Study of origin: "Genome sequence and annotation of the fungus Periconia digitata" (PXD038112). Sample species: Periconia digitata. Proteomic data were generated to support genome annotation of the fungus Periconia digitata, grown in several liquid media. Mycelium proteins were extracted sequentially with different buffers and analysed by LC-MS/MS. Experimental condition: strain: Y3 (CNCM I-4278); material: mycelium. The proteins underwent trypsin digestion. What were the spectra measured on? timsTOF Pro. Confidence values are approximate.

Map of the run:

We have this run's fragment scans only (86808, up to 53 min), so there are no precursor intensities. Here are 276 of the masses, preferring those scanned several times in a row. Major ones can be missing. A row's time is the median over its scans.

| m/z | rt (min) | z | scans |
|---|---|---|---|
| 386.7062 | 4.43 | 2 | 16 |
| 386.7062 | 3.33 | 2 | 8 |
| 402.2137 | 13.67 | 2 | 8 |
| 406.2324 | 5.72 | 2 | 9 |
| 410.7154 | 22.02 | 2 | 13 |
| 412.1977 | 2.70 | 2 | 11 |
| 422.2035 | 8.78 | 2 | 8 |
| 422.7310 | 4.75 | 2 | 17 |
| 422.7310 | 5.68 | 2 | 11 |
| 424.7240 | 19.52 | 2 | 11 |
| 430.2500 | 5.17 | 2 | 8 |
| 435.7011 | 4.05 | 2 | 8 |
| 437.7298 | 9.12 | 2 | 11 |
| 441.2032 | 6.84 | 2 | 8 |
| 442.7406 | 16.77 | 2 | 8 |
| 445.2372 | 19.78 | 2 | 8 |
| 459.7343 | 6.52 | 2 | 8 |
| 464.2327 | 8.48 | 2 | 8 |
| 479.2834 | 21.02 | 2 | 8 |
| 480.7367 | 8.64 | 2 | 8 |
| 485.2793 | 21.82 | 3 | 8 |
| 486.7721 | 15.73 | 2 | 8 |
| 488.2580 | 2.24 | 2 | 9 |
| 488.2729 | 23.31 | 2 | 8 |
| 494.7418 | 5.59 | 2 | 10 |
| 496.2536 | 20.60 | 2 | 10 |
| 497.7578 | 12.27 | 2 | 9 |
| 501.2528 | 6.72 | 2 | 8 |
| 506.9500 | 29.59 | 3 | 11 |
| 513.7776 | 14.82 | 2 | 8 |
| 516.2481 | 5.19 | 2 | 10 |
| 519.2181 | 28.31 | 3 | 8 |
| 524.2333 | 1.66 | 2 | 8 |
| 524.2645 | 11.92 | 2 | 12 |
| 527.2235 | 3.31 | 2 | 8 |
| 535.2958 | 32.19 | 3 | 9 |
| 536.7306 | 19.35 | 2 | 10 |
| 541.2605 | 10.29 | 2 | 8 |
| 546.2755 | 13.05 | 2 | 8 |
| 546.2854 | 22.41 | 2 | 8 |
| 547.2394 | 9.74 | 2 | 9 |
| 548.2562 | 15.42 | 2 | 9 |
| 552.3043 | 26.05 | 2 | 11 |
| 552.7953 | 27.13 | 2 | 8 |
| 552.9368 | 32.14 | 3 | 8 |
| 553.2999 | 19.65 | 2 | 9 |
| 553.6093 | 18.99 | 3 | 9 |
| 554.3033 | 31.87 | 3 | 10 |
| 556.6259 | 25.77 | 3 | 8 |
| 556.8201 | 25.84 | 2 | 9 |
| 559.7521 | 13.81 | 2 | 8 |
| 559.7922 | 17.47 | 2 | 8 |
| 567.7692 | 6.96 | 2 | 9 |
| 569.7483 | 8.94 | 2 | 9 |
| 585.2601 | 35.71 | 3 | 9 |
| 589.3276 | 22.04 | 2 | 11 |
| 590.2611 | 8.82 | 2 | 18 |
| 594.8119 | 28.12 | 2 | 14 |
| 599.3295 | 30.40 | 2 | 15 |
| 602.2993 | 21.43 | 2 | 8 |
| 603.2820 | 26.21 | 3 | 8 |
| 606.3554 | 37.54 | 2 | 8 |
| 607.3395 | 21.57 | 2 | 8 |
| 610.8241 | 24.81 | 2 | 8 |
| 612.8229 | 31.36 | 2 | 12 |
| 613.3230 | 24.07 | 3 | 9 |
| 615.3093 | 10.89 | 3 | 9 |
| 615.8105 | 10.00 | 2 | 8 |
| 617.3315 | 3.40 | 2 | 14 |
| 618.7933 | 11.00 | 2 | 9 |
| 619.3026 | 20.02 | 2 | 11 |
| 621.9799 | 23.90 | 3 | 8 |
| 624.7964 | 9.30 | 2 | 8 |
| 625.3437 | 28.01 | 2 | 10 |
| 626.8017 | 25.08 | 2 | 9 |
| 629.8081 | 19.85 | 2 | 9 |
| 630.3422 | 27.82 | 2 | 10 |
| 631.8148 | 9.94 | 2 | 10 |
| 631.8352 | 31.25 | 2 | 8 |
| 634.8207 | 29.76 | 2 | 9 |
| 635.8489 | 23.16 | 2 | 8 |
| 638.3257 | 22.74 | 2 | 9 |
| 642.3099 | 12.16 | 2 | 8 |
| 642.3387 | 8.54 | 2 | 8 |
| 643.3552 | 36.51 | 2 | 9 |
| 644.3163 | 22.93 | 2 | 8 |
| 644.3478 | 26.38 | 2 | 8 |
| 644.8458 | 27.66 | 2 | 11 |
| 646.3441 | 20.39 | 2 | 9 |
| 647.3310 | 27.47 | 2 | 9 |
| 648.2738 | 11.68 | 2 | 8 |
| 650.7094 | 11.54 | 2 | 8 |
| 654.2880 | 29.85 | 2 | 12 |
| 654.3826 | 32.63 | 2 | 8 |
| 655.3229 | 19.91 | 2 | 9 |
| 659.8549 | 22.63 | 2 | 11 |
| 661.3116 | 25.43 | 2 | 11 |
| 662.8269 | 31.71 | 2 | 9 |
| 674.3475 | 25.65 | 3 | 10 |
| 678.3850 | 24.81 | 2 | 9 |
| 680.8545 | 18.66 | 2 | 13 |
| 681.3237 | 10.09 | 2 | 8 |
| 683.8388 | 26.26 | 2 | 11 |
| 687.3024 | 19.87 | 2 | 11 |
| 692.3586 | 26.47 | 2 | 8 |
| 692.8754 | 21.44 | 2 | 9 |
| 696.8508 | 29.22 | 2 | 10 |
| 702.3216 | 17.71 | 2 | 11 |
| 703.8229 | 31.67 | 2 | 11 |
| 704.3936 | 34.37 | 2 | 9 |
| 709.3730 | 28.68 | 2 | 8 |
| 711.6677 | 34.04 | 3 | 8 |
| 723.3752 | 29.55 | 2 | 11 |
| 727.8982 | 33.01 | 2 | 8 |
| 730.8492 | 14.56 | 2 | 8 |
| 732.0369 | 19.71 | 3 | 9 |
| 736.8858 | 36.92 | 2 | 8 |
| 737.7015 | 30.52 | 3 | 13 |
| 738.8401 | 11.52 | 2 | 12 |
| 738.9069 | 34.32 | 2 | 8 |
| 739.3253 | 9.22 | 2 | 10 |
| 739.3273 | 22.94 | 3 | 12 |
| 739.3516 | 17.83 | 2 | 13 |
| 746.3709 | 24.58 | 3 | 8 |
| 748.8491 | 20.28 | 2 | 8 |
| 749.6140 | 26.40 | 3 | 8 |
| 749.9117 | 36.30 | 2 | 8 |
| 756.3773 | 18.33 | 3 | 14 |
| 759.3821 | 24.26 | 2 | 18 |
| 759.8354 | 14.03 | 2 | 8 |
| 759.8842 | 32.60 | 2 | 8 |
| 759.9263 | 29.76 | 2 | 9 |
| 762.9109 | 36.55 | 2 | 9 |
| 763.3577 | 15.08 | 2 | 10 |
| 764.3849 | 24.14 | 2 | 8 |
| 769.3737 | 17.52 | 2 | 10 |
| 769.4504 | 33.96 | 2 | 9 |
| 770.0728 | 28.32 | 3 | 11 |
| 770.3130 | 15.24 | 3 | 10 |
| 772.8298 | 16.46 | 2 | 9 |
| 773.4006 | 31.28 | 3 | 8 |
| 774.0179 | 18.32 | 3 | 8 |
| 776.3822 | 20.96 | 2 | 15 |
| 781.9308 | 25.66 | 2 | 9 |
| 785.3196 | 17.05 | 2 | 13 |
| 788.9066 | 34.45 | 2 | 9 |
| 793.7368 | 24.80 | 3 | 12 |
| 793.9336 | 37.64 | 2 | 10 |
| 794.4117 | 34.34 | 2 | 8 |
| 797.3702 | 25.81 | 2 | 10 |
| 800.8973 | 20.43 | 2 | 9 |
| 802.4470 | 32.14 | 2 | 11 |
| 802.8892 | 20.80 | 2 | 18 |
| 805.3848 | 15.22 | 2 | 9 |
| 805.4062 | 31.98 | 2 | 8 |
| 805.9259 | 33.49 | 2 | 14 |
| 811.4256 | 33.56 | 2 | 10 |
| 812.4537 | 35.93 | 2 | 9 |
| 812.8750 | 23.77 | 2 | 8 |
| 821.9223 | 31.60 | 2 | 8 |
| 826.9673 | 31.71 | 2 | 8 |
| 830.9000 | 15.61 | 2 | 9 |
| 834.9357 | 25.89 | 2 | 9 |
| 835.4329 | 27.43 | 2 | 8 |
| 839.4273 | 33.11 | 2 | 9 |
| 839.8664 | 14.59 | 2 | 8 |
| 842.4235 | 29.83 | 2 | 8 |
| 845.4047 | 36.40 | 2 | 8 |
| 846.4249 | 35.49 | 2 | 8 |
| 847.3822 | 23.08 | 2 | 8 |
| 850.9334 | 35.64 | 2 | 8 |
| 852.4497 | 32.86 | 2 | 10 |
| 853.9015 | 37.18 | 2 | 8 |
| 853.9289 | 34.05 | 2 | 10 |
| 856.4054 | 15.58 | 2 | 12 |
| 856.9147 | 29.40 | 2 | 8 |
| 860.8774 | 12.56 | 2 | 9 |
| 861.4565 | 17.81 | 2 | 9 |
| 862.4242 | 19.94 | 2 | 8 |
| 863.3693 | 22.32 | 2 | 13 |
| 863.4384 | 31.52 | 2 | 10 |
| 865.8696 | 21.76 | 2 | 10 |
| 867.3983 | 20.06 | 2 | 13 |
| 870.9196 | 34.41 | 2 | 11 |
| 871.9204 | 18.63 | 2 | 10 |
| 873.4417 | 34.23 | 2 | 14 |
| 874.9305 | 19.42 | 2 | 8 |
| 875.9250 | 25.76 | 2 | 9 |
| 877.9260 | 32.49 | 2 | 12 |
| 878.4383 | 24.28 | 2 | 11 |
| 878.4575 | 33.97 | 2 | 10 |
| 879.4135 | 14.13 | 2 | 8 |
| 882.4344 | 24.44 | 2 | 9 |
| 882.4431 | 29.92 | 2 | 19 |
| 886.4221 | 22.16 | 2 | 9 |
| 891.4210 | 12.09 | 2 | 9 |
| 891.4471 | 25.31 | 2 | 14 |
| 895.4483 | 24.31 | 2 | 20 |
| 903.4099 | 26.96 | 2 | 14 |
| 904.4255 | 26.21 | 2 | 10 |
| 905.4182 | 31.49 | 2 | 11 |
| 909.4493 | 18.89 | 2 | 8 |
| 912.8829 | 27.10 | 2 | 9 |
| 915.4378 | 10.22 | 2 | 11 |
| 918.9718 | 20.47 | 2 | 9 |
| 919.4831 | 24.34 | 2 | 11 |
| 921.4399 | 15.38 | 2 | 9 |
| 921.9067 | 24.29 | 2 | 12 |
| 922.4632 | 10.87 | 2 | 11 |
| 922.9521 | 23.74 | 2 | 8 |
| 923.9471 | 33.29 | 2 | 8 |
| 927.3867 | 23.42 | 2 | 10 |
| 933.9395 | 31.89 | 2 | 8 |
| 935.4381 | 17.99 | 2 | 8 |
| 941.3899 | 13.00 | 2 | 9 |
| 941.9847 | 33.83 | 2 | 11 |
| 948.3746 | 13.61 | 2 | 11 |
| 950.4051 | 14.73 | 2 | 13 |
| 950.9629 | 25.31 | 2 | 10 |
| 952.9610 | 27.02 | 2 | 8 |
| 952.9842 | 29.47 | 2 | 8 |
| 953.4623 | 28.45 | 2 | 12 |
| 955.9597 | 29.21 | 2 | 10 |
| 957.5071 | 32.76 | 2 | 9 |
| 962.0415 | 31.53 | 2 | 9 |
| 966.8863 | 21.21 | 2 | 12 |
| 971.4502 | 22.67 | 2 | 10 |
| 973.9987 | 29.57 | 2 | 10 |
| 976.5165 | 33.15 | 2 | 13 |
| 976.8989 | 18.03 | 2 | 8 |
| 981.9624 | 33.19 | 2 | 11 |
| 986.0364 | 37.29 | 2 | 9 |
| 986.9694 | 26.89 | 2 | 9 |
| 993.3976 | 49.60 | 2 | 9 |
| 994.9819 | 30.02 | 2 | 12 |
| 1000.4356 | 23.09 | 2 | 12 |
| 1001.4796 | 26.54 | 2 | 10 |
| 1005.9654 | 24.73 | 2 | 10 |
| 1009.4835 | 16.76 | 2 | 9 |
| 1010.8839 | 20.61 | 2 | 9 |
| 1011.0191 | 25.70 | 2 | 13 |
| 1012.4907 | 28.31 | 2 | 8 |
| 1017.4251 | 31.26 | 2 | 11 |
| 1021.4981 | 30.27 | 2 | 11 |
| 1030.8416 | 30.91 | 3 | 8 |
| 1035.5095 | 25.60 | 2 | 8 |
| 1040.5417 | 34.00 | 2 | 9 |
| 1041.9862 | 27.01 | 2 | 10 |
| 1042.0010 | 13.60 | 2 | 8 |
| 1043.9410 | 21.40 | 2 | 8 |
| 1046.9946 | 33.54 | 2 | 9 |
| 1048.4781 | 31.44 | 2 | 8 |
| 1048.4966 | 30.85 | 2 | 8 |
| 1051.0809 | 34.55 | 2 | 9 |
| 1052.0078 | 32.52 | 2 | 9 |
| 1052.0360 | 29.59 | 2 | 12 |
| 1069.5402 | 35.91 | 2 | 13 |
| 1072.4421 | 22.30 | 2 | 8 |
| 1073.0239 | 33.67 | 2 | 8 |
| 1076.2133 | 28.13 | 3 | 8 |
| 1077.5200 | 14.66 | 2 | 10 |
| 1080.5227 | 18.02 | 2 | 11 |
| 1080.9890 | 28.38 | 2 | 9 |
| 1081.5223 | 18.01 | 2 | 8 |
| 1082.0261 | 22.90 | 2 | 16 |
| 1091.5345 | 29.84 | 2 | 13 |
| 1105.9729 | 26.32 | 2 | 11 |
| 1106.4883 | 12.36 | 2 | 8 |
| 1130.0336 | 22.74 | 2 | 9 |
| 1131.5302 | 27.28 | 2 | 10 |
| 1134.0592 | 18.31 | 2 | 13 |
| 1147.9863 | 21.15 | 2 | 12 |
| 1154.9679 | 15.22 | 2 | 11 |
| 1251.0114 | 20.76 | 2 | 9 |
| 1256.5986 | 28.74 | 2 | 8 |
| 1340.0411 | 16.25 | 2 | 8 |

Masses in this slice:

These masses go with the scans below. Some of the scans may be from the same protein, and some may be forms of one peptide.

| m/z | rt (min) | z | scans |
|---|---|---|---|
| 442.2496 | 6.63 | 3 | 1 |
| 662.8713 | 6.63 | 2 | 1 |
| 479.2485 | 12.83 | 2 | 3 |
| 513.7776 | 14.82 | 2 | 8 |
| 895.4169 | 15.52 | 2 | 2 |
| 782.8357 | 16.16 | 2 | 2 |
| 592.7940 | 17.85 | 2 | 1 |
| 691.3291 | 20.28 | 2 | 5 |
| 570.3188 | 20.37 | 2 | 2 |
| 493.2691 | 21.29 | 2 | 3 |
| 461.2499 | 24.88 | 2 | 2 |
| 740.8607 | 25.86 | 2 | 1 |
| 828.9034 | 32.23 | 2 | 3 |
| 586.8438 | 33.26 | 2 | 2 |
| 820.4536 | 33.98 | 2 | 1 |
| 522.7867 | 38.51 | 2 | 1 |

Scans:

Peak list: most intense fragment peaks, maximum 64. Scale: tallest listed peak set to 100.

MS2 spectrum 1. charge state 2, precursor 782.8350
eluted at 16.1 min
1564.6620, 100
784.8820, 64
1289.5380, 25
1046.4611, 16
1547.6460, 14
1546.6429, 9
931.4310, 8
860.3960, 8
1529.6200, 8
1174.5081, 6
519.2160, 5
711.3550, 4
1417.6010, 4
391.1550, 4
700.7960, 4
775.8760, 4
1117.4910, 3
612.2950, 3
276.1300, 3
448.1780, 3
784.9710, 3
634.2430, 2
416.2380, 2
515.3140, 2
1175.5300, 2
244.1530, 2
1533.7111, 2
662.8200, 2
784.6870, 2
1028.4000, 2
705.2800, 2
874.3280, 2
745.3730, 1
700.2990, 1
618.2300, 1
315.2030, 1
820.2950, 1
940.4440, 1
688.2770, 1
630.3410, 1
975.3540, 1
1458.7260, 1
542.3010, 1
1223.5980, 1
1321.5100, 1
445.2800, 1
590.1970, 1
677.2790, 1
Marked peaks: {"315.2030": "y3 +APK", "515.3140": "y5 +VT", "630.3410": "y6 +D", "745.3730": "y7 +D", "860.3960": "y8 +D", "931.4310": "y9 +A", "1046.4611": "y10 +D", "1117.4910": "y11 +A", "1174.5081": "y12 +G", "1289.5380": "y13 +D", "1417.6010": "y14 +Q", "276.1300": "b2 +FQ", "391.1550": "b3 +D", "448.1780": "b4 +G", "519.2160": "b5 +A", "634.2430": "b6 +D", "705.2800": "b7 +A", "820.2950": "b8 +D", "1321.5100": "b13", "700.2990": "y14-H2O++", "700.7960": "y14-NH3++", "677.2790": "a7", "1564.6620": "p"}
Top candidate: FQDGADADDDVTAPK
Estimated probability: 0.99
Source protein: sterol 3beta-glucosyltransferase (PDIGIT_LOCUS8038, A0A9W4UIL3)

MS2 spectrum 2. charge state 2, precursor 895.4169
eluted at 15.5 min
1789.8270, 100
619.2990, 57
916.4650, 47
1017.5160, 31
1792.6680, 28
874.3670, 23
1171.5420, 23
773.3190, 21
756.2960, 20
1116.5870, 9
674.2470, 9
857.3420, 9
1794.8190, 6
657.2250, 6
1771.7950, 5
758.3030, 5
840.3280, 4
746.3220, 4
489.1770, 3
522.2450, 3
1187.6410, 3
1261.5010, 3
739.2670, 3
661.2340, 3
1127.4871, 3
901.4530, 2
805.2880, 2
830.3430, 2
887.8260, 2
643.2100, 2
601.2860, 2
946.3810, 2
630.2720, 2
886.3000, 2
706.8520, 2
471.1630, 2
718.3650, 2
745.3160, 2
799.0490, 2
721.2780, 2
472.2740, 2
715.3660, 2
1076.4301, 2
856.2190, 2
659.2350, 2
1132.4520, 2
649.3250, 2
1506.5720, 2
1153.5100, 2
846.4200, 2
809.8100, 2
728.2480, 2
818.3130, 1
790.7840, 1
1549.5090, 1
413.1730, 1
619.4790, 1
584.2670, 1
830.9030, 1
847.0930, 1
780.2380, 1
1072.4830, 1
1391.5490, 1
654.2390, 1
Marked peaks: {"522.2450": "y5", "619.2990": "y6 +P", "718.3650": "y7 +V", "916.4650": "y9 +PT", "1017.5160": "y10 +T", "1116.5870": "y11 +V", "1187.6410": "y12 +A", "715.3660": "y14++ +QN", "489.1770": "b4", "674.2470": "b6 +NA", "773.3190": "b7 +V", "874.3670": "b8 +T", "1072.4830": "b10 +PT", "1171.5420": "b11 +V", "601.2860": "y6-H2O", "706.8520": "y14-NH3++", "471.1630": "b4-H2O", "657.2250": "b6-NH3", "756.2960": "b7-NH3", "857.3420": "b8-NH3", "1153.5100": "b11-H2O", "1789.8270": "p"}
Top candidate: MNDQNAVTPTVPSSSNK
Estimated probability: 0.99
Source protein: sterol 3beta-glucosyltransferase (PDIGIT_LOCUS8038, A0A9W4UIL3)

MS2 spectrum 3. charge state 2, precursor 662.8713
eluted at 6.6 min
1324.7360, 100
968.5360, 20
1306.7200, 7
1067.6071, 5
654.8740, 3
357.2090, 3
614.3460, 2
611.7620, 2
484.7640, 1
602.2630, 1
Marked peaks: {"614.3460": "y6", "968.5360": "y9 +PEK", "1067.6071": "y10 +V", "357.2090": "b3 +EKV"}
Top candidate: EKVPEKPAVEAK
Estimated probability: 0.90
Source protein: Uncharacterized protein (PDIGIT_LOCUS9159, A0A9W4UI10)

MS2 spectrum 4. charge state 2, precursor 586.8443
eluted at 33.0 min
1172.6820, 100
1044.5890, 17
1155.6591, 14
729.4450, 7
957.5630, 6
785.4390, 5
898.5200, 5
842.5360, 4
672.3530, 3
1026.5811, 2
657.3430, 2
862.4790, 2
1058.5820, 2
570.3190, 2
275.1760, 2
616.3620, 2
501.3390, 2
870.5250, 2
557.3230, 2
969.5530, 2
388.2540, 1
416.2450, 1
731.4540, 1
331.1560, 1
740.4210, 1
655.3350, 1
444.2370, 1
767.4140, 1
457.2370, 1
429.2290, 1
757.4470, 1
Marked peaks: {"275.1760": "y3 +AGK", "388.2540": "y4 +L", "501.3390": "y5 +L", "616.3620": "y6 +D", "729.4450": "y7 +L", "842.5360": "y8 +I", "957.5630": "y9 +D", "1044.5890": "y10 +S", "331.1560": "b3 +KSD", "444.2370": "b4 +I", "557.3230": "b5 +L", "672.3530": "b6 +D", "785.4390": "b7 +L", "898.5200": "b8 +L", "969.5530": "b9 +A", "1026.5811": "b10 +G", "655.3350": "b6-NH3", "416.2450": "a4", "757.4470": "a7", "870.5250": "a8", "1172.6820": "p", "429.2290": "SDIL internal"}
Top candidate: KSDILDLLAGK
Estimated probability: 0.99
Source protein: Uncharacterized protein (PDIGIT_LOCUS9159, A0A9W4UI10)

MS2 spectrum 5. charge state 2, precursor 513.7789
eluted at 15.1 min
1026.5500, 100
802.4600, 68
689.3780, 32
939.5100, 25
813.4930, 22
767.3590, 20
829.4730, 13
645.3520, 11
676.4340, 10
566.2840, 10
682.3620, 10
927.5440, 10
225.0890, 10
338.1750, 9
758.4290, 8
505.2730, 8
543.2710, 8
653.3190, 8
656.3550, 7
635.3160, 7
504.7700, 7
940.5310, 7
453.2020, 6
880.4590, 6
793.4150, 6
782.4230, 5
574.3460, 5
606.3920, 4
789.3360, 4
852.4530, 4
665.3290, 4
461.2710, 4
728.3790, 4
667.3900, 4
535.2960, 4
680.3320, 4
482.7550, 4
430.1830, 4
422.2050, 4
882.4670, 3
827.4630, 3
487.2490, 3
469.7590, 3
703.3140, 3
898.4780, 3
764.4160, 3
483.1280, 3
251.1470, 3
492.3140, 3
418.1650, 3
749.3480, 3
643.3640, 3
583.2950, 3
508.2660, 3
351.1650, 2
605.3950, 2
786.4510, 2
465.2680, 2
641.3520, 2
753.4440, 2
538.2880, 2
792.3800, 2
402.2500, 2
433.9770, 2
Marked peaks: {"461.2710": "y4", "574.3460": "y5 +L", "689.3780": "y6 +D", "802.4600": "y7 +L", "939.5100": "y8 +H", "338.1750": "b3 +SHL", "453.2020": "b4 +D", "566.2840": "b5 +L", "653.3190": "b6 +S", "767.3590": "b7 +N", "880.4590": "b8 +I", "635.3160": "b6-H2O", "749.3480": "b7-H2O", "852.4530": "a8", "504.7700": "p-H2O++", "505.2730": "p-NH3++", "1026.5500": "p"}
Top candidate: SHLDLSNIK
Estimated probability: 0.99
Source protein: Uncharacterized protein (PDIGIT_LOCUS9159, A0A9W4UI10)

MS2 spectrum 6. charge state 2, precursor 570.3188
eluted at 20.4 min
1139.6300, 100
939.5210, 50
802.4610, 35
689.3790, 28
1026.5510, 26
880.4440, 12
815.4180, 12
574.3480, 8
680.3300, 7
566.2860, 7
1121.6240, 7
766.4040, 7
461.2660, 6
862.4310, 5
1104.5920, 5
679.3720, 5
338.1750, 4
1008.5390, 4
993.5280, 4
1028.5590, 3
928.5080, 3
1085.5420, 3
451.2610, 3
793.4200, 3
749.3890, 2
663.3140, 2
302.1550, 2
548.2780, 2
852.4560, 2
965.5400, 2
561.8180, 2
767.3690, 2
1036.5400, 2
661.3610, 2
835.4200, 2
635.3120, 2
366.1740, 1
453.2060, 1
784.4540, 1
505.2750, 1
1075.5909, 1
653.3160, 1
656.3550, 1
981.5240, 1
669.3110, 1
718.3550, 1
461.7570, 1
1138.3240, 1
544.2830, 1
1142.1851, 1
Against scan 5, this peptide measures about 113.08 Da heavier. Recurring here: scan 5's y4, y5, y6, y7 and y8. Moved by the same mass: that scan's b3 to 451.2610 (b4 here), b4 to 566.2860 (b5 here), b5 to 679.3720 (b6 here), b6 to 766.4040 (b7 here), b7 to 880.4440 (b8 here).
Marked peaks: {"461.2660": "y4", "574.3480": "y5 +L", "689.3790": "y6 +D", "802.4610": "y7 +L", "939.5210": "y8 +H", "1026.5510": "y9 +S", "338.1750": "b3 +LSH", "451.2610": "b4 +L", "566.2860": "b5 +D", "679.3720": "b6 +L", "766.4040": "b7 +S", "880.4440": "b8 +N", "993.5280": "b9 +I", "784.4540": "y7-H2O", "1008.5390": "y9-H2O", "548.2780": "b5-H2O", "661.3610": "b6-H2O", "862.4310": "b8-H2O", "852.4560": "a8", "965.5400": "a9", "1139.6300": "p", "366.1740": "HLD internal", "453.2060": "SHLD internal"}
Top candidate: LSHLDLSNIK
Estimated probability: 0.99
Source protein: Uncharacterized protein (PDIGIT_LOCUS9159, A0A9W4UI10)

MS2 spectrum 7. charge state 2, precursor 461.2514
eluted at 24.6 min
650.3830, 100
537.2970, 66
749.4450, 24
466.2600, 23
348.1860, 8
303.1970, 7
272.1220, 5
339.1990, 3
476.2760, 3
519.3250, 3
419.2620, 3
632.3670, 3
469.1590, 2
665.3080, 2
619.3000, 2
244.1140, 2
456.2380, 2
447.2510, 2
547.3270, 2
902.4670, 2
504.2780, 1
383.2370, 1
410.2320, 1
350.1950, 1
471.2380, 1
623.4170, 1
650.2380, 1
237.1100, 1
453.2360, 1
Marked peaks: {"303.1970": "y3 +VGK", "466.2600": "y4 +Y", "537.2970": "y5 +A", "650.3830": "y6 +L", "749.4450": "y7 +V", "272.1220": "b3 +GDV", "456.2380": "b5 +LA", "619.3000": "b6 +Y", "348.1860": "LAY internal", "447.2510": "VLAY internal"}
Top candidate: GDVLAYVGK
Estimated probability: 0.99
Source protein: Uncharacterized protein (PDIGIT_LOCUS9159, A0A9W4UI10)

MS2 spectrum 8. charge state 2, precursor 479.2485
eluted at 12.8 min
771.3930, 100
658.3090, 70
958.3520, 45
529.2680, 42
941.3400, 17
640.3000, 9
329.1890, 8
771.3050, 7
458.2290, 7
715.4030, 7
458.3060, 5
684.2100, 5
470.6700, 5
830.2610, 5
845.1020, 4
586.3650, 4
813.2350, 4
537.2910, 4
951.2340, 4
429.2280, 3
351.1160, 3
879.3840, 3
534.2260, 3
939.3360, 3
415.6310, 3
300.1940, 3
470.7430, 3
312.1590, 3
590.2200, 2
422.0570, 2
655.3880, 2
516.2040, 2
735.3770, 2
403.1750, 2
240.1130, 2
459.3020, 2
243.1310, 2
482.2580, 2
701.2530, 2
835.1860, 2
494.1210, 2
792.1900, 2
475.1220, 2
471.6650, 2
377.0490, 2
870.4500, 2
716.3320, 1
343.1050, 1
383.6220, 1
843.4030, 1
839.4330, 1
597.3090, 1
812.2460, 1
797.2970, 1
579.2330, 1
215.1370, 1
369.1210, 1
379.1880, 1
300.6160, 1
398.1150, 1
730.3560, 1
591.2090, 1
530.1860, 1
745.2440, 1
Marked peaks: {"329.1890": "y3 +PGR", "458.2290": "y4 +E", "529.2680": "y5 +A", "658.3090": "y6 +E", "771.3930": "y7 +L", "870.4500": "y8 +V", "300.1940": "b3 +SVL", "429.2280": "b4 +E", "312.1590": "y3-NH3", "640.3000": "y6-H2O", "482.2580": "b5-H2O", "470.7430": "p-NH3++", "215.1370": "LE-CO internal", "243.1310": "LE internal"}
Top candidate: SVLEAEPGR
Estimated probability: 0.99
Source protein: Uncharacterized protein (PDIGIT_LOCUS9159, A0A9W4UI10)

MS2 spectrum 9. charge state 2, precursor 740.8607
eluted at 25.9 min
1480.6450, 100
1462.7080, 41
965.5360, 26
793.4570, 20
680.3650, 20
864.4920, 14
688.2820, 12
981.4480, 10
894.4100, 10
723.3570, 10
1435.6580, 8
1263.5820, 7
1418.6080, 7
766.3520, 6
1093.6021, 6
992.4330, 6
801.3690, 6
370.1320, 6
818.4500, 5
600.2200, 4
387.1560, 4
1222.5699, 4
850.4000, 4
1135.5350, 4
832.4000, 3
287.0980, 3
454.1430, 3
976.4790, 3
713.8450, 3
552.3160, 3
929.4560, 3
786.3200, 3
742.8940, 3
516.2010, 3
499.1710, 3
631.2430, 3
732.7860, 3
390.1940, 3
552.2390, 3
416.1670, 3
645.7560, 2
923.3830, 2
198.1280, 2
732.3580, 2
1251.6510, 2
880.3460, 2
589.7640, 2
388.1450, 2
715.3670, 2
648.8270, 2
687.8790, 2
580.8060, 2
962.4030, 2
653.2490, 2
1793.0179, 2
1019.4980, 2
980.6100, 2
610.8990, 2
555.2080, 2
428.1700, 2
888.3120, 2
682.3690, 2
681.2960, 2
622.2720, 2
Marked peaks: {"552.3160": "y4", "680.3650": "y5 +Q", "793.4570": "y6 +I", "864.4920": "y7 +A", "965.5360": "y8 +T", "1093.6021": "y9 +Q", "1251.6510": "y11 +GT", "287.0980": "b3 +DNG", "388.1450": "b4 +T", "516.2010": "b5 +Q", "688.2820": "b7 +TA", "801.3690": "b8 +I", "370.1320": "b4-H2O", "499.1710": "b5-NH3", "600.2200": "b6-NH3", "732.3580": "p-NH3++"}
Top candidate: DNGTQTAIQTIYR
Estimated probability: 0.99
Source protein: sterol 3beta-glucosyltransferase (PDIGIT_LOCUS8038, A0A9W4UIL3)

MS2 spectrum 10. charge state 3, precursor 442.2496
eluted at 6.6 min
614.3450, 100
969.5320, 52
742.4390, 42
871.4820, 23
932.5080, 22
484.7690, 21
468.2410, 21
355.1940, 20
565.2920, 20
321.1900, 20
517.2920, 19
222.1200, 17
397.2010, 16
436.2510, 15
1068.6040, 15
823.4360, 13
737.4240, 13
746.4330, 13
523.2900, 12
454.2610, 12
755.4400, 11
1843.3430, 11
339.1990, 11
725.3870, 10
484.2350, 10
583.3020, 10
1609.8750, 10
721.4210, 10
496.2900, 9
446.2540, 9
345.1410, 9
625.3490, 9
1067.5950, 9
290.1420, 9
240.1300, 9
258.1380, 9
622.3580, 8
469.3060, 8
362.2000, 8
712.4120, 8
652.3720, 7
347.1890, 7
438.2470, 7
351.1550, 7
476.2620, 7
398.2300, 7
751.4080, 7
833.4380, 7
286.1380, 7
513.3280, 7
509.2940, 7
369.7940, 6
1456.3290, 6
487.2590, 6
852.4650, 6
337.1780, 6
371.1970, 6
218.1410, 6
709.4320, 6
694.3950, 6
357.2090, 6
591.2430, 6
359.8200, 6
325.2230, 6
Same neutral mass as scan 3, at another charge and at about the same time. Recurring here: scan 3's b3, y6 and y10.
Marked peaks: {"347.1890": "y3 +EAK", "446.2540": "y4 +V", "517.2920": "y5 +A", "614.3450": "y6 +P", "742.4390": "y7 +K", "871.4820": "y8 +E", "484.7690": "y9++ +P", "1067.5950": "y10 +V", "357.2090": "b3 +EKV", "454.2610": "b4 +P", "583.3020": "b5 +E", "240.1300": "b2-H2O", "339.1990": "b3-H2O", "565.2920": "b5-H2O", "355.1940": "PEK internal", "397.2010": "PAVE internal", "468.2410": "PAVEA internal"}
Top candidate: EKVPEKPAVEAK
Estimated probability: 0.99
Source protein: Uncharacterized protein (PDIGIT_LOCUS9159, A0A9W4UI10)

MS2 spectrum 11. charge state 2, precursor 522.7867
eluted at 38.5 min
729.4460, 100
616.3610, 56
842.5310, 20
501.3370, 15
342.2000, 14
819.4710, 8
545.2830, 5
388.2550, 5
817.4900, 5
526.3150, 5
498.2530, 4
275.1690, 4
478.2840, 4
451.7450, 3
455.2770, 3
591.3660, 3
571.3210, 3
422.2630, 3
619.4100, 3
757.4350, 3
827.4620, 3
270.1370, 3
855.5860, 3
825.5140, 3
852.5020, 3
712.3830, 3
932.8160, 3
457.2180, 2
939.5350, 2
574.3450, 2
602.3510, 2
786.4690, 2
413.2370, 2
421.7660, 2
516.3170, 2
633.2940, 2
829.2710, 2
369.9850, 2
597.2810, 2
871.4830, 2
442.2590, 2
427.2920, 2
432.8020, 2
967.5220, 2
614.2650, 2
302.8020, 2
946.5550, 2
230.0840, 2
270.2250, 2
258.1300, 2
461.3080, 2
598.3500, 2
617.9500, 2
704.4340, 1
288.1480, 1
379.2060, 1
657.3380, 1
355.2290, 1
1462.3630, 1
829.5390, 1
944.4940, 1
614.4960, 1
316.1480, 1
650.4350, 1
Compared with scan 4, the neutral mass is about 128.12 Da lighter. Shared peaks include scan 4's y3, y4, y5, y6, y7 and y8. Moved by the same mass: scan 4's b7 to 657.3380 (b6 here).
Marked peaks: {"275.1690": "y3 +AGK", "388.2550": "y4 +L", "501.3370": "y5 +L", "616.3610": "y6 +D", "729.4460": "y7 +L", "842.5310": "y8 +I", "421.7660": "y8++", "316.1480": "b3 +SDI", "657.3380": "b6 +LDL", "598.3500": "y6-H2O", "825.5140": "y8-NH3", "939.5350": "y9-H2O", "288.1480": "a3", "342.2000": "DIL internal", "355.2290": "LLAG internal", "413.2370": "DLLA internal"}
Top candidate: SDILDLLAGK
Estimated probability: 0.90
Source protein: Uncharacterized protein (PDIGIT_LOCUS9159, A0A9W4UI10)

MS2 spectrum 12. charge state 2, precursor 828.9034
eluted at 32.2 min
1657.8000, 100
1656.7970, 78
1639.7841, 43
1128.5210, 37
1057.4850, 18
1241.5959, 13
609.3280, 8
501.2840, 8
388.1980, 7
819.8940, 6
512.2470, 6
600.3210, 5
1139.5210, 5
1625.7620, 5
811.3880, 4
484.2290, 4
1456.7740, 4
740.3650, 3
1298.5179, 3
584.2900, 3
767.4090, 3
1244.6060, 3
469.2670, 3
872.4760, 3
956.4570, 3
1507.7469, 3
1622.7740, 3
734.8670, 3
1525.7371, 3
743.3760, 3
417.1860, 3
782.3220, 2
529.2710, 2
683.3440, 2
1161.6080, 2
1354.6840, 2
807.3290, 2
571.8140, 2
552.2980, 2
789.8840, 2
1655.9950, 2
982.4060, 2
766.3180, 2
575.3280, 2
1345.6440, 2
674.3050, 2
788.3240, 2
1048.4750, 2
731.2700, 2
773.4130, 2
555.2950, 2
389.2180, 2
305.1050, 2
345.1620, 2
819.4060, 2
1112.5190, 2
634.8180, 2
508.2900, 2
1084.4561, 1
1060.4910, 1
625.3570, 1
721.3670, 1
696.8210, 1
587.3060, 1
Marked peaks: {"552.2980": "y4", "609.3280": "y5 +G", "740.3650": "y6 +M", "956.4570": "y8 +ES", "1057.4850": "y9 +T", "1128.5210": "y10 +A", "1241.5959": "y11 +L", "1354.6840": "y12 +L", "734.8670": "y13++ +N", "1525.7371": "y14 +G", "529.2710": "b5", "600.3210": "b6 +A", "1048.4750": "b10", "1507.7469": "y14-H2O", "512.2470": "b5-NH3", "683.3440": "b7-H2O", "501.2840": "a5", "819.8940": "p-H2O++", "1656.7970": "p", "1657.8000": "p iso1"}
Top candidate: MGNLLATESMGYIEK
Estimated probability: 0.99
Source protein: sterol 3beta-glucosyltransferase (PDIGIT_LOCUS8038, A0A9W4UIL3)

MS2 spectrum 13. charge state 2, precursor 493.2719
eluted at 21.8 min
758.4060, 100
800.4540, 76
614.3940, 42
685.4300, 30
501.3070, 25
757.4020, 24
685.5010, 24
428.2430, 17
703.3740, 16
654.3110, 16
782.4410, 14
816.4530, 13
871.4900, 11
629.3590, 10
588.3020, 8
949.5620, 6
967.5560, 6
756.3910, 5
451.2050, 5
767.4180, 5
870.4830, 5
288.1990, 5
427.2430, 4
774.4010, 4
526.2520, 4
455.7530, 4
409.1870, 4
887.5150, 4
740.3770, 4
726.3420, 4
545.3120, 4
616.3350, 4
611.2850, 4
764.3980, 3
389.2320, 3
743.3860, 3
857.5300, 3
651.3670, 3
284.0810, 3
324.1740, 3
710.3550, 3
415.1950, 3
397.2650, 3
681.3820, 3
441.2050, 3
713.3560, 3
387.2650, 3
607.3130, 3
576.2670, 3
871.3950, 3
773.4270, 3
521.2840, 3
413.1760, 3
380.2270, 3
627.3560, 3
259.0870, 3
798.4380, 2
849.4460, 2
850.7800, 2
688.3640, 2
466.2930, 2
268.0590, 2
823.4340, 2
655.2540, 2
Marked peaks: {"288.1990": "y2 +LR", "387.2650": "y3 +V", "501.3070": "y4 +N", "614.3940": "y5 +L", "685.4300": "y6 +A", "800.4540": "y7 +D", "782.4410": "y7-H2O", "455.7530": "y8-H2O++", "284.0810": "b3-NH3"}
Top candidate: GQDALNVLR
Estimated probability: 0.99
Source protein: sterol 3beta-glucosyltransferase (PDIGIT_LOCUS8038, A0A9W4UIL3)

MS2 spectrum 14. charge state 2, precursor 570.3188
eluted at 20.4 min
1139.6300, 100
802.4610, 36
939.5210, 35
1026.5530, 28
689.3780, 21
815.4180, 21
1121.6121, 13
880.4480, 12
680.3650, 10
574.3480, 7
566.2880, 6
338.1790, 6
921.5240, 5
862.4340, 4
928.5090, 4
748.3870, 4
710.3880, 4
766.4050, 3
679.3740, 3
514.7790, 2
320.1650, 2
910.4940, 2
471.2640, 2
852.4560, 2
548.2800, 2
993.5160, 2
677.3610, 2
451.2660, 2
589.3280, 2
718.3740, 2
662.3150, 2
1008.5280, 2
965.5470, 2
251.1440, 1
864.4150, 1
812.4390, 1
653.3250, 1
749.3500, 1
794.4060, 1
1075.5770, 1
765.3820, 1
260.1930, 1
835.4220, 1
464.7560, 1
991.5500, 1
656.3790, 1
Same precursor as scan 6 and at about the same time. Recurring here: that scan's b6, b7, b8, y5, y6, y7, y8 and y9.
Marked peaks: {"260.1930": "y2 +IK", "574.3480": "y5 +LSN", "689.3780": "y6 +D", "802.4610": "y7 +L", "939.5210": "y8 +H", "1026.5530": "y9 +S", "338.1790": "b3 +LSH", "451.2660": "b4 +L", "566.2880": "b5 +D", "679.3740": "b6 +L", "766.4050": "b7 +S", "880.4480": "b8 +N", "548.2800": "b5-H2O", "748.3870": "b7-H2O", "862.4340": "b8-H2O", "852.4560": "a8", "1139.6300": "p"}
Top candidate: LSHLDLSNIK
Estimated probability: 0.99
Source protein: Uncharacterized protein (PDIGIT_LOCUS9159, A0A9W4UI10)

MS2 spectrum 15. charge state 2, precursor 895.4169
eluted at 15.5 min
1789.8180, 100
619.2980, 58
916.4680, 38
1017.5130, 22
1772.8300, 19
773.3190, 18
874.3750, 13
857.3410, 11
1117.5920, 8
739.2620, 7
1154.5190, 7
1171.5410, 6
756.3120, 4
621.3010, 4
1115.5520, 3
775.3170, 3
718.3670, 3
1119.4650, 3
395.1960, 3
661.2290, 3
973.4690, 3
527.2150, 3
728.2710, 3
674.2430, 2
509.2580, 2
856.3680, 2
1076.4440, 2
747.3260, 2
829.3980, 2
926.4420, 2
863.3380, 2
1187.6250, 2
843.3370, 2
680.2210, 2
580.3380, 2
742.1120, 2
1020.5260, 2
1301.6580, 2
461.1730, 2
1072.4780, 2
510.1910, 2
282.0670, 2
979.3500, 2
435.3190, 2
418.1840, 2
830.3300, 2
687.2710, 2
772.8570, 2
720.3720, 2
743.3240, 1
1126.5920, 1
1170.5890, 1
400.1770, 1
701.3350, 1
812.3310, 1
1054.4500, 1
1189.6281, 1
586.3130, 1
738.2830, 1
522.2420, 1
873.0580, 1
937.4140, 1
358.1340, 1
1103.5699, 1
The same precursor as scan 2 and at about the same time. Recurring here: scan 2's b10, b11, y5, y6, y7, y9, y10 and y12.
Marked peaks: {"522.2420": "y5", "619.2980": "y6 +P", "718.3670": "y7 +V", "916.4680": "y9 +PT", "1017.5130": "y10 +T", "509.2580": "y10++", "1187.6250": "y12 +AV", "1301.6580": "y13 +N", "674.2430": "b6", "773.3190": "b7 +V", "874.3750": "b8 +T", "1072.4780": "b10 +PT", "1171.5410": "b11 +V", "418.1840": "y4-NH3", "701.3350": "y7-NH3", "1170.5890": "y12-NH3", "756.3120": "b7-NH3", "856.3680": "b8-H2O", "857.3410": "b8-NH3", "1054.4500": "b10-H2O", "1154.5190": "b11-NH3", "1789.8180": "p", "358.1340": "NDQ internal"}
Top candidate: MNDQNAVTPTVPSSSNK
Estimated probability: 0.99
Source protein: sterol 3beta-glucosyltransferase (PDIGIT_LOCUS8038, A0A9W4UIL3)

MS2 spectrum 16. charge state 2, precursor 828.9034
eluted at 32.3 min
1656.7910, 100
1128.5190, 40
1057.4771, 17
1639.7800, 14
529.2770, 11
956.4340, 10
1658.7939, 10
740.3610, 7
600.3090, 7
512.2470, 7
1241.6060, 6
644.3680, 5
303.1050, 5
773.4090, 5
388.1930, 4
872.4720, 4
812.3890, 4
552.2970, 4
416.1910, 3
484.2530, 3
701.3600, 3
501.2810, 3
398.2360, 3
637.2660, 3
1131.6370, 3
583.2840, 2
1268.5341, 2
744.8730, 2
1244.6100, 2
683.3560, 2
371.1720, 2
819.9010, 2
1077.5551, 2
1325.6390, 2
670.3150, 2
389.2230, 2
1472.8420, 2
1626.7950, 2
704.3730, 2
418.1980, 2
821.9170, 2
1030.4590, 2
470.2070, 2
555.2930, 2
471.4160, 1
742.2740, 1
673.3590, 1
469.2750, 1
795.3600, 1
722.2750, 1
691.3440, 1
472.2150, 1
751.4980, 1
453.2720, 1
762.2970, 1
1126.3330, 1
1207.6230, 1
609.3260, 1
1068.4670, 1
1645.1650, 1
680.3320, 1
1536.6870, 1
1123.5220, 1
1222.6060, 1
Same precursor as scan 12 and at about the same time. The peaks in common include that scan's b5, b6, y4, y5, y6, y9, y10 and y11.
Marked peaks: {"552.2970": "y4", "609.3260": "y5 +G", "740.3610": "y6 +M", "956.4340": "y8 +ES", "1057.4771": "y9 +T", "1128.5190": "y10 +A", "1241.6060": "y11 +L", "303.1050": "b3 +MGN", "416.1910": "b4 +L", "529.2770": "b5 +L", "600.3090": "b6 +A", "701.3600": "b7 +T", "1268.5341": "b12", "470.2070": "y8-NH3++", "512.2470": "b5-NH3", "583.2840": "b6-NH3", "683.3560": "b7-H2O", "812.3890": "b8-H2O", "1030.4590": "b10-H2O", "501.2810": "a5", "819.9010": "p-H2O++", "1656.7910": "p", "398.2360": "GNLL internal"}
Top candidate: MGNLLATESMGYIEK
Estimated probability: 0.99
Source protein: sterol 3beta-glucosyltransferase (PDIGIT_LOCUS8038, A0A9W4UIL3)

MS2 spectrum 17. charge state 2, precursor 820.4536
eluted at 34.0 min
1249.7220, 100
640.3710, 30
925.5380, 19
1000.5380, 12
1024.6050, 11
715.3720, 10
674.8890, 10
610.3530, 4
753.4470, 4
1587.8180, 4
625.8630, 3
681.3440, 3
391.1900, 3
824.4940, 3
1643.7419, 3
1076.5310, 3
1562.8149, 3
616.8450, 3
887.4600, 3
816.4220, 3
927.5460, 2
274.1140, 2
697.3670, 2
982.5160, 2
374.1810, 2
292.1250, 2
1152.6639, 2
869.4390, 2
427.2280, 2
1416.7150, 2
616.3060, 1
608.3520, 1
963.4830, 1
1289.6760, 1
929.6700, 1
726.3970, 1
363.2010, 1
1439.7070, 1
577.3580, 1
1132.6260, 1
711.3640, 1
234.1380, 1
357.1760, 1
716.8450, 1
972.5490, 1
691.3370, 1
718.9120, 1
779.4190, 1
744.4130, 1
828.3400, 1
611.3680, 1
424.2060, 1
Marked peaks: {"640.3710": "y6", "753.4470": "y7 +L", "824.4940": "y8 +A", "925.5380": "y9 +T", "1024.6050": "y10 +V", "1152.6639": "y11 +Q", "1249.7220": "y12 +P", "674.8890": "y13++ +V", "292.1250": "b3 +GSF", "391.1900": "b4 +V", "616.3060": "b6 +PQ", "715.3720": "b7 +V", "816.4220": "b8 +T", "887.4600": "b9 +A", "1000.5380": "b10 +L", "616.8450": "y12-NH3++", "274.1140": "b3-H2O", "697.3670": "b7-H2O", "869.4390": "b9-H2O", "982.5160": "b10-H2O", "363.2010": "a4", "972.5490": "a10", "610.3530": "PQVTAL internal"}
Top candidate: GSFVPQVTALPPASLR
Estimated probability: 0.99
Source protein: Uncharacterized protein (PDIGIT_LOCUS9159, A0A9W4UI10)

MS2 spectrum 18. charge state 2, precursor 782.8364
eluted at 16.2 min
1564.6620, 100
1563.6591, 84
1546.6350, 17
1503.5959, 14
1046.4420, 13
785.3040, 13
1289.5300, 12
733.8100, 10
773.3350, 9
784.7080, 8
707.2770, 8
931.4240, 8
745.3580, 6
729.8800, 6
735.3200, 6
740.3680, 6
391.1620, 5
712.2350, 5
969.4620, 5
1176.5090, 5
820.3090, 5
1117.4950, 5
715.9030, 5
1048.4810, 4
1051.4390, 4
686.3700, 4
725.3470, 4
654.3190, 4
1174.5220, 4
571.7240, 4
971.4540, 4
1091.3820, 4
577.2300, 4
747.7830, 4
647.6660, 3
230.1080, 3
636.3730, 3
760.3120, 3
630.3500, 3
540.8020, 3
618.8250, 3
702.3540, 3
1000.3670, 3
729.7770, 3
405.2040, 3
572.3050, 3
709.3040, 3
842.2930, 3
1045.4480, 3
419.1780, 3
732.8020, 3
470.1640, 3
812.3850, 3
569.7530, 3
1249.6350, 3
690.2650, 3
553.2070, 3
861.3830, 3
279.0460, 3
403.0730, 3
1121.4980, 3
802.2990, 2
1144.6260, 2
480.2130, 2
The same precursor as scan 1 and at about the same time. Recurring here: that scan's b3, b8, y6, y7, y9, y11, y12 and y13.
Marked peaks: {"630.3500": "y6", "745.3580": "y7 +D", "931.4240": "y9 +AD", "1117.4950": "y11 +AD", "1174.5220": "y12 +G", "1289.5300": "y13 +D", "709.3040": "y14++ +Q", "391.1620": "b3 +FQD", "820.3090": "b8", "802.2990": "b8-H2O", "1564.6620": "p"}
Top candidate: FQDGADADDDVTAPK
Estimated probability: 0.90
Source protein: sterol 3beta-glucosyltransferase (PDIGIT_LOCUS8038, A0A9W4UIL3)

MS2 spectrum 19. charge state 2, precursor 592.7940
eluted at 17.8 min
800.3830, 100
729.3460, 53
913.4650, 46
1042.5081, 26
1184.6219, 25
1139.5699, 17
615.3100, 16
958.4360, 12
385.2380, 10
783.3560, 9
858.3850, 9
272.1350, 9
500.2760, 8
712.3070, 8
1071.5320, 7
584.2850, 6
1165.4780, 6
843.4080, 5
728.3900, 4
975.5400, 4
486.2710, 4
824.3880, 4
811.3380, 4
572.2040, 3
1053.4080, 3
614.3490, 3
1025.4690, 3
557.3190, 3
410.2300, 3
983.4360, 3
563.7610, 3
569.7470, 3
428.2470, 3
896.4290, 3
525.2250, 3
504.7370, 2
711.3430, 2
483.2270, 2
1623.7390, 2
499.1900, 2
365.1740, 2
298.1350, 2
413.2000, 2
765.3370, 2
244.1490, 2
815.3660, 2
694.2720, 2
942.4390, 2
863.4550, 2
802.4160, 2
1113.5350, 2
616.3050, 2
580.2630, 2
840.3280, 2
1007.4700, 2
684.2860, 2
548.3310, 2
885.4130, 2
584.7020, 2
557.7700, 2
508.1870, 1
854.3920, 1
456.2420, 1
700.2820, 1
Marked peaks: {"500.2760": "y4", "615.3100": "y5 +D", "729.3460": "y6 +N", "365.1740": "y6++", "800.3830": "y7 +A", "913.4650": "y8 +L", "1042.5081": "y9 +E", "1113.5350": "y10 +A", "456.2420": "b5", "711.3430": "y6-H2O", "783.3560": "y7-NH3", "896.4290": "y8-NH3", "1025.4690": "y9-NH3", "428.2470": "a5", "584.2850": "p-NH3++"}
Top candidate: AAELANDDLPR
Estimated probability: 0.99
Source protein: Uncharacterized protein (PDIGIT_LOCUS9159, A0A9W4UI10)

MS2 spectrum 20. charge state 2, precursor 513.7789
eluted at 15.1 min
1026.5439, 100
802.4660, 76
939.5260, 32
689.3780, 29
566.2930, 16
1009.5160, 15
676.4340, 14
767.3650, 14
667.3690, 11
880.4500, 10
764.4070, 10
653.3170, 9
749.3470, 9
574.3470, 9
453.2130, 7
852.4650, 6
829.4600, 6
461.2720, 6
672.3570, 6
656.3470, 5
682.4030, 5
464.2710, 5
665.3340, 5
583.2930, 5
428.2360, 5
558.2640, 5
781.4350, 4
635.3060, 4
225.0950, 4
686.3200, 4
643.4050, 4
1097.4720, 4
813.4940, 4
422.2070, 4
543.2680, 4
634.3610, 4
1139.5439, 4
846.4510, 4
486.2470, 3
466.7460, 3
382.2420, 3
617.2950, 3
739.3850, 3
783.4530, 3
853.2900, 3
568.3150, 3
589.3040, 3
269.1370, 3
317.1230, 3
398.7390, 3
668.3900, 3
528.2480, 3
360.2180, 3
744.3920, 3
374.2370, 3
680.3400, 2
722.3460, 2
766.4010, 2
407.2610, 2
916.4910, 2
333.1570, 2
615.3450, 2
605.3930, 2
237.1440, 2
The same precursor as scan 5 and at about the same time. The peaks in common include scan 5's b6, b7, b8, y4, y5, y6, y7 and y8.
Marked peaks: {"374.2370": "y3 +NIK", "461.2720": "y4 +S", "574.3470": "y5 +L", "689.3780": "y6 +D", "802.4660": "y7 +L", "939.5260": "y8 +H", "225.0950": "b2 +SH", "453.2130": "b4 +LD", "566.2930": "b5 +L", "653.3170": "b6 +S", "767.3650": "b7 +N", "880.4500": "b8 +I", "672.3570": "y6-NH3", "635.3060": "b6-H2O", "749.3470": "b7-H2O"}
Top candidate: SHLDLSNIK
Estimated probability: 0.99
Source protein: Uncharacterized protein (PDIGIT_LOCUS9159, A0A9W4UI10)

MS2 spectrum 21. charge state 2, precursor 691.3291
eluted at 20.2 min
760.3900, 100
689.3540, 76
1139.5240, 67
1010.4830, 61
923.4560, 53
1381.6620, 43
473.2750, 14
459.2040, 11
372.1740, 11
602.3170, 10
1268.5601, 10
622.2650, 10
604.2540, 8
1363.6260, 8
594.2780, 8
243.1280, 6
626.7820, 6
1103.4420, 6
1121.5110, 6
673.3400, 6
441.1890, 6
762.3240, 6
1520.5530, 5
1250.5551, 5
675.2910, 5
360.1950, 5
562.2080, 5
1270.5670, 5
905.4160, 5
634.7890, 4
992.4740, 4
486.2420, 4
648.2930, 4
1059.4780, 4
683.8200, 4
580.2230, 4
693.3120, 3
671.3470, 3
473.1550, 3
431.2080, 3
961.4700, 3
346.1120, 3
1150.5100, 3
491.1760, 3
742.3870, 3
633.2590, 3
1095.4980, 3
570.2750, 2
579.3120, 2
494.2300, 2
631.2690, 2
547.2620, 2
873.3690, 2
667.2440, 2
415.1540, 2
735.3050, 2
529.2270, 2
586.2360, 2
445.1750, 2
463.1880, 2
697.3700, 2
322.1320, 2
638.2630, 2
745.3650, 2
Marked peaks: {"360.1950": "y3 +ANR", "473.2750": "y4 +L", "602.3170": "y5 +E", "689.3540": "y6 +S", "760.3900": "y7 +A", "923.4560": "y8 +Y", "1010.4830": "y9 +S", "1139.5240": "y10 +E", "570.2750": "y10++", "1268.5601": "y11 +E", "634.7890": "y11++", "243.1280": "b2 +IE", "372.1740": "b3 +E", "459.2040": "b4 +S", "622.2650": "b5 +Y", "693.3120": "b6 +A", "671.3470": "y6-H2O", "742.3870": "y7-H2O", "992.4740": "y9-H2O", "1121.5110": "y10-H2O", "1250.5551": "y11-H2O", "441.1890": "b4-H2O", "604.2540": "b5-H2O", "675.2910": "b6-H2O", "762.3240": "b7-H2O", "431.2080": "a4"}
Top candidate: IEESYASELANR
Estimated probability: 0.99
Source protein: Uncharacterized protein (PDIGIT_LOCUS9159, A0A9W4UI10)

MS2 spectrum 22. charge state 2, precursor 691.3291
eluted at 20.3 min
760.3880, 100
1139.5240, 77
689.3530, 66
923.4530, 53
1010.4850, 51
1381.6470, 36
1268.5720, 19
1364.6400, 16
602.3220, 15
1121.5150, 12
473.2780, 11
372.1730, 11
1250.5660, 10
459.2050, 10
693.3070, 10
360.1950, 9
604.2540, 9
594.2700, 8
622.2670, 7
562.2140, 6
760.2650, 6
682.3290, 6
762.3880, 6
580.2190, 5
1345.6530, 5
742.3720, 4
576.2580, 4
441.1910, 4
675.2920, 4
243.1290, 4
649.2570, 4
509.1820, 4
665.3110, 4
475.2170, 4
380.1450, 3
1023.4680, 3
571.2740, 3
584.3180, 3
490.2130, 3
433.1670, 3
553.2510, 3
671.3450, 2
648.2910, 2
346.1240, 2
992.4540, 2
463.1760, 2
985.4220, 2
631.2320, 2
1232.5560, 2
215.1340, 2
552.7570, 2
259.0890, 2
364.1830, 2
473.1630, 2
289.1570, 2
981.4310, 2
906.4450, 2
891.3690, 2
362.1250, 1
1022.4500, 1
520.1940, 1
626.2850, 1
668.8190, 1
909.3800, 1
Same precursor as scan 21 and at about the same time. Shared peaks include scan 21's y4, y5, y6, y7, y8, y9, y10 and y11.
Marked peaks: {"289.1570": "y2 +NR", "360.1950": "y3 +A", "473.2780": "y4 +L", "602.3220": "y5 +E", "689.3530": "y6 +S", "760.3880": "y7 +A", "923.4530": "y8 +Y", "1010.4850": "y9 +S", "1139.5240": "y10 +E", "1268.5720": "y11 +E", "243.1290": "b2 +IE", "372.1730": "b3 +E", "459.2050": "b4 +S", "622.2670": "b5 +Y", "693.3070": "b6 +A", "909.3800": "b8 +SE", "1022.4500": "b9 +L", "584.3180": "y5-H2O", "671.3450": "y6-H2O", "742.3720": "y7-H2O", "1121.5150": "y10-H2O", "1250.5660": "y11-H2O", "441.1910": "b4-H2O", "604.2540": "b5-H2O", "675.2920": "b6-H2O", "891.3690": "b8-H2O", "215.1340": "a2", "594.2700": "a5", "665.3110": "a6", "682.3290": "p-H2O++", "1381.6470": "p", "259.0890": "EE internal", "346.1240": "EES internal", "380.1450": "ESY internal", "509.1820": "EESY internal"}
Top candidate: IEESYASELANR
Estimated probability: 0.99
Source protein: Uncharacterized protein (PDIGIT_LOCUS9159, A0A9W4UI10)

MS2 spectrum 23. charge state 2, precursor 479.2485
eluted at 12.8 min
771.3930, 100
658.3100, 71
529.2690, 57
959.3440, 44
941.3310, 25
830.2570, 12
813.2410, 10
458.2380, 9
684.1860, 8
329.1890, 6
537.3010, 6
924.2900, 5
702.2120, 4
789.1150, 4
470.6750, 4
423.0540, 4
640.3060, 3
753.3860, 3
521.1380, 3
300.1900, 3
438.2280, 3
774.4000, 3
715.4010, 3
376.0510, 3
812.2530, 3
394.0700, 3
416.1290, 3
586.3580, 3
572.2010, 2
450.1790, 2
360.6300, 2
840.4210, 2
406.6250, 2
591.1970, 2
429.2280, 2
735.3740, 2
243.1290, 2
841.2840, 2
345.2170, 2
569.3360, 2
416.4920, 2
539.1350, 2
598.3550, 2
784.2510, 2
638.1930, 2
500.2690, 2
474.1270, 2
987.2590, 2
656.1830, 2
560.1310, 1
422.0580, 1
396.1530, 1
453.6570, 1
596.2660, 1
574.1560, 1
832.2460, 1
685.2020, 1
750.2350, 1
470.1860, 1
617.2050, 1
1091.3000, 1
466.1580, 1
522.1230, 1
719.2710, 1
Same precursor as scan 8 and at about the same time. The peaks in common include scan 8's b3, b4, y3, y4, y5, y6 and y7.
Marked peaks: {"329.1890": "y3 +PGR", "458.2380": "y4 +E", "529.2690": "y5 +A", "658.3100": "y6 +E", "771.3930": "y7 +L", "300.1900": "b3 +SVL", "429.2280": "b4 +E", "500.2690": "b5 +A", "640.3060": "y6-H2O", "753.3860": "y7-H2O"}
Top candidate: SVLEAEPGR
Estimated probability: 0.99
Source protein: Uncharacterized protein (PDIGIT_LOCUS9159, A0A9W4UI10)

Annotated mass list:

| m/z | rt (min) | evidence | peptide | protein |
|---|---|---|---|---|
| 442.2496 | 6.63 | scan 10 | EKVPEKPAVEAK | Uncharacterized protein (A0A9W4UI10) |
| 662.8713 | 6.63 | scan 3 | EKVPEKPAVEAK | Uncharacterized protein (A0A9W4UI10) |
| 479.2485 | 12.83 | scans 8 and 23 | SVLEAEPGR | Uncharacterized protein (A0A9W4UI10) |
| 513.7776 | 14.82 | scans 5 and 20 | SHLDLSNIK | Uncharacterized protein (A0A9W4UI10) |
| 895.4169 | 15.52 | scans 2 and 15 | MNDQNAVTPTVPSSSNK | sterol 3beta-glucosyltransferase (A0A9W4UIL3) |
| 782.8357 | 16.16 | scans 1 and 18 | FQDGADADDDVTAPK | sterol 3beta-glucosyltransferase (A0A9W4UIL3) |
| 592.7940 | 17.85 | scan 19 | AAELANDDLPR | Uncharacterized protein (A0A9W4UI10) |
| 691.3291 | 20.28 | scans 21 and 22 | IEESYASELANR | Uncharacterized protein (A0A9W4UI10) |
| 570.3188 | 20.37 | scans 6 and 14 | LSHLDLSNIK | Uncharacterized protein (A0A9W4UI10) |
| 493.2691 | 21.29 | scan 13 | GQDALNVLR | sterol 3beta-glucosyltransferase (A0A9W4UIL3) |
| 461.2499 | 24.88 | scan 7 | GDVLAYVGK | Uncharacterized protein (A0A9W4UI10) |
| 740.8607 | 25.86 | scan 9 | DNGTQTAIQTIYR | sterol 3beta-glucosyltransferase (A0A9W4UIL3) |
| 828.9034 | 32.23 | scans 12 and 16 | MGNLLATESMGYIEK | sterol 3beta-glucosyltransferase (A0A9W4UIL3) |
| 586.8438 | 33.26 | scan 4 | KSDILDLLAGK | Uncharacterized protein (A0A9W4UI10) |
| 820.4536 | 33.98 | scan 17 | GSFVPQVTALPPASLR | Uncharacterized protein (A0A9W4UI10) |
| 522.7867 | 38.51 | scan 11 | SDILDLLAGK | Uncharacterized protein (A0A9W4UI10) |

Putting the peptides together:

- Scans 1, 2, 9, 12, 13, 15, 16 and 18: 5 peptides of sterol 3beta-glucosyltransferase (PDIGIT_LOCUS8038, A0A9W4UIL3). These scans cover residues 33-47, 436-444, 458-474, 719-733 and 1357-1369 of its 1451 residues.
- Scans 3, 4, 5, 6, 7, 8, 10, 11, 14, 17, 19, 20, 21, 22 and 23: 10 peptides of Uncharacterized protein (PDIGIT_LOCUS9159, A0A9W4UI10). These scans cover residues 210-230, 234-243, 249-260, 304-314, 342-357, 364-374 and 418-426 of its 429 residues.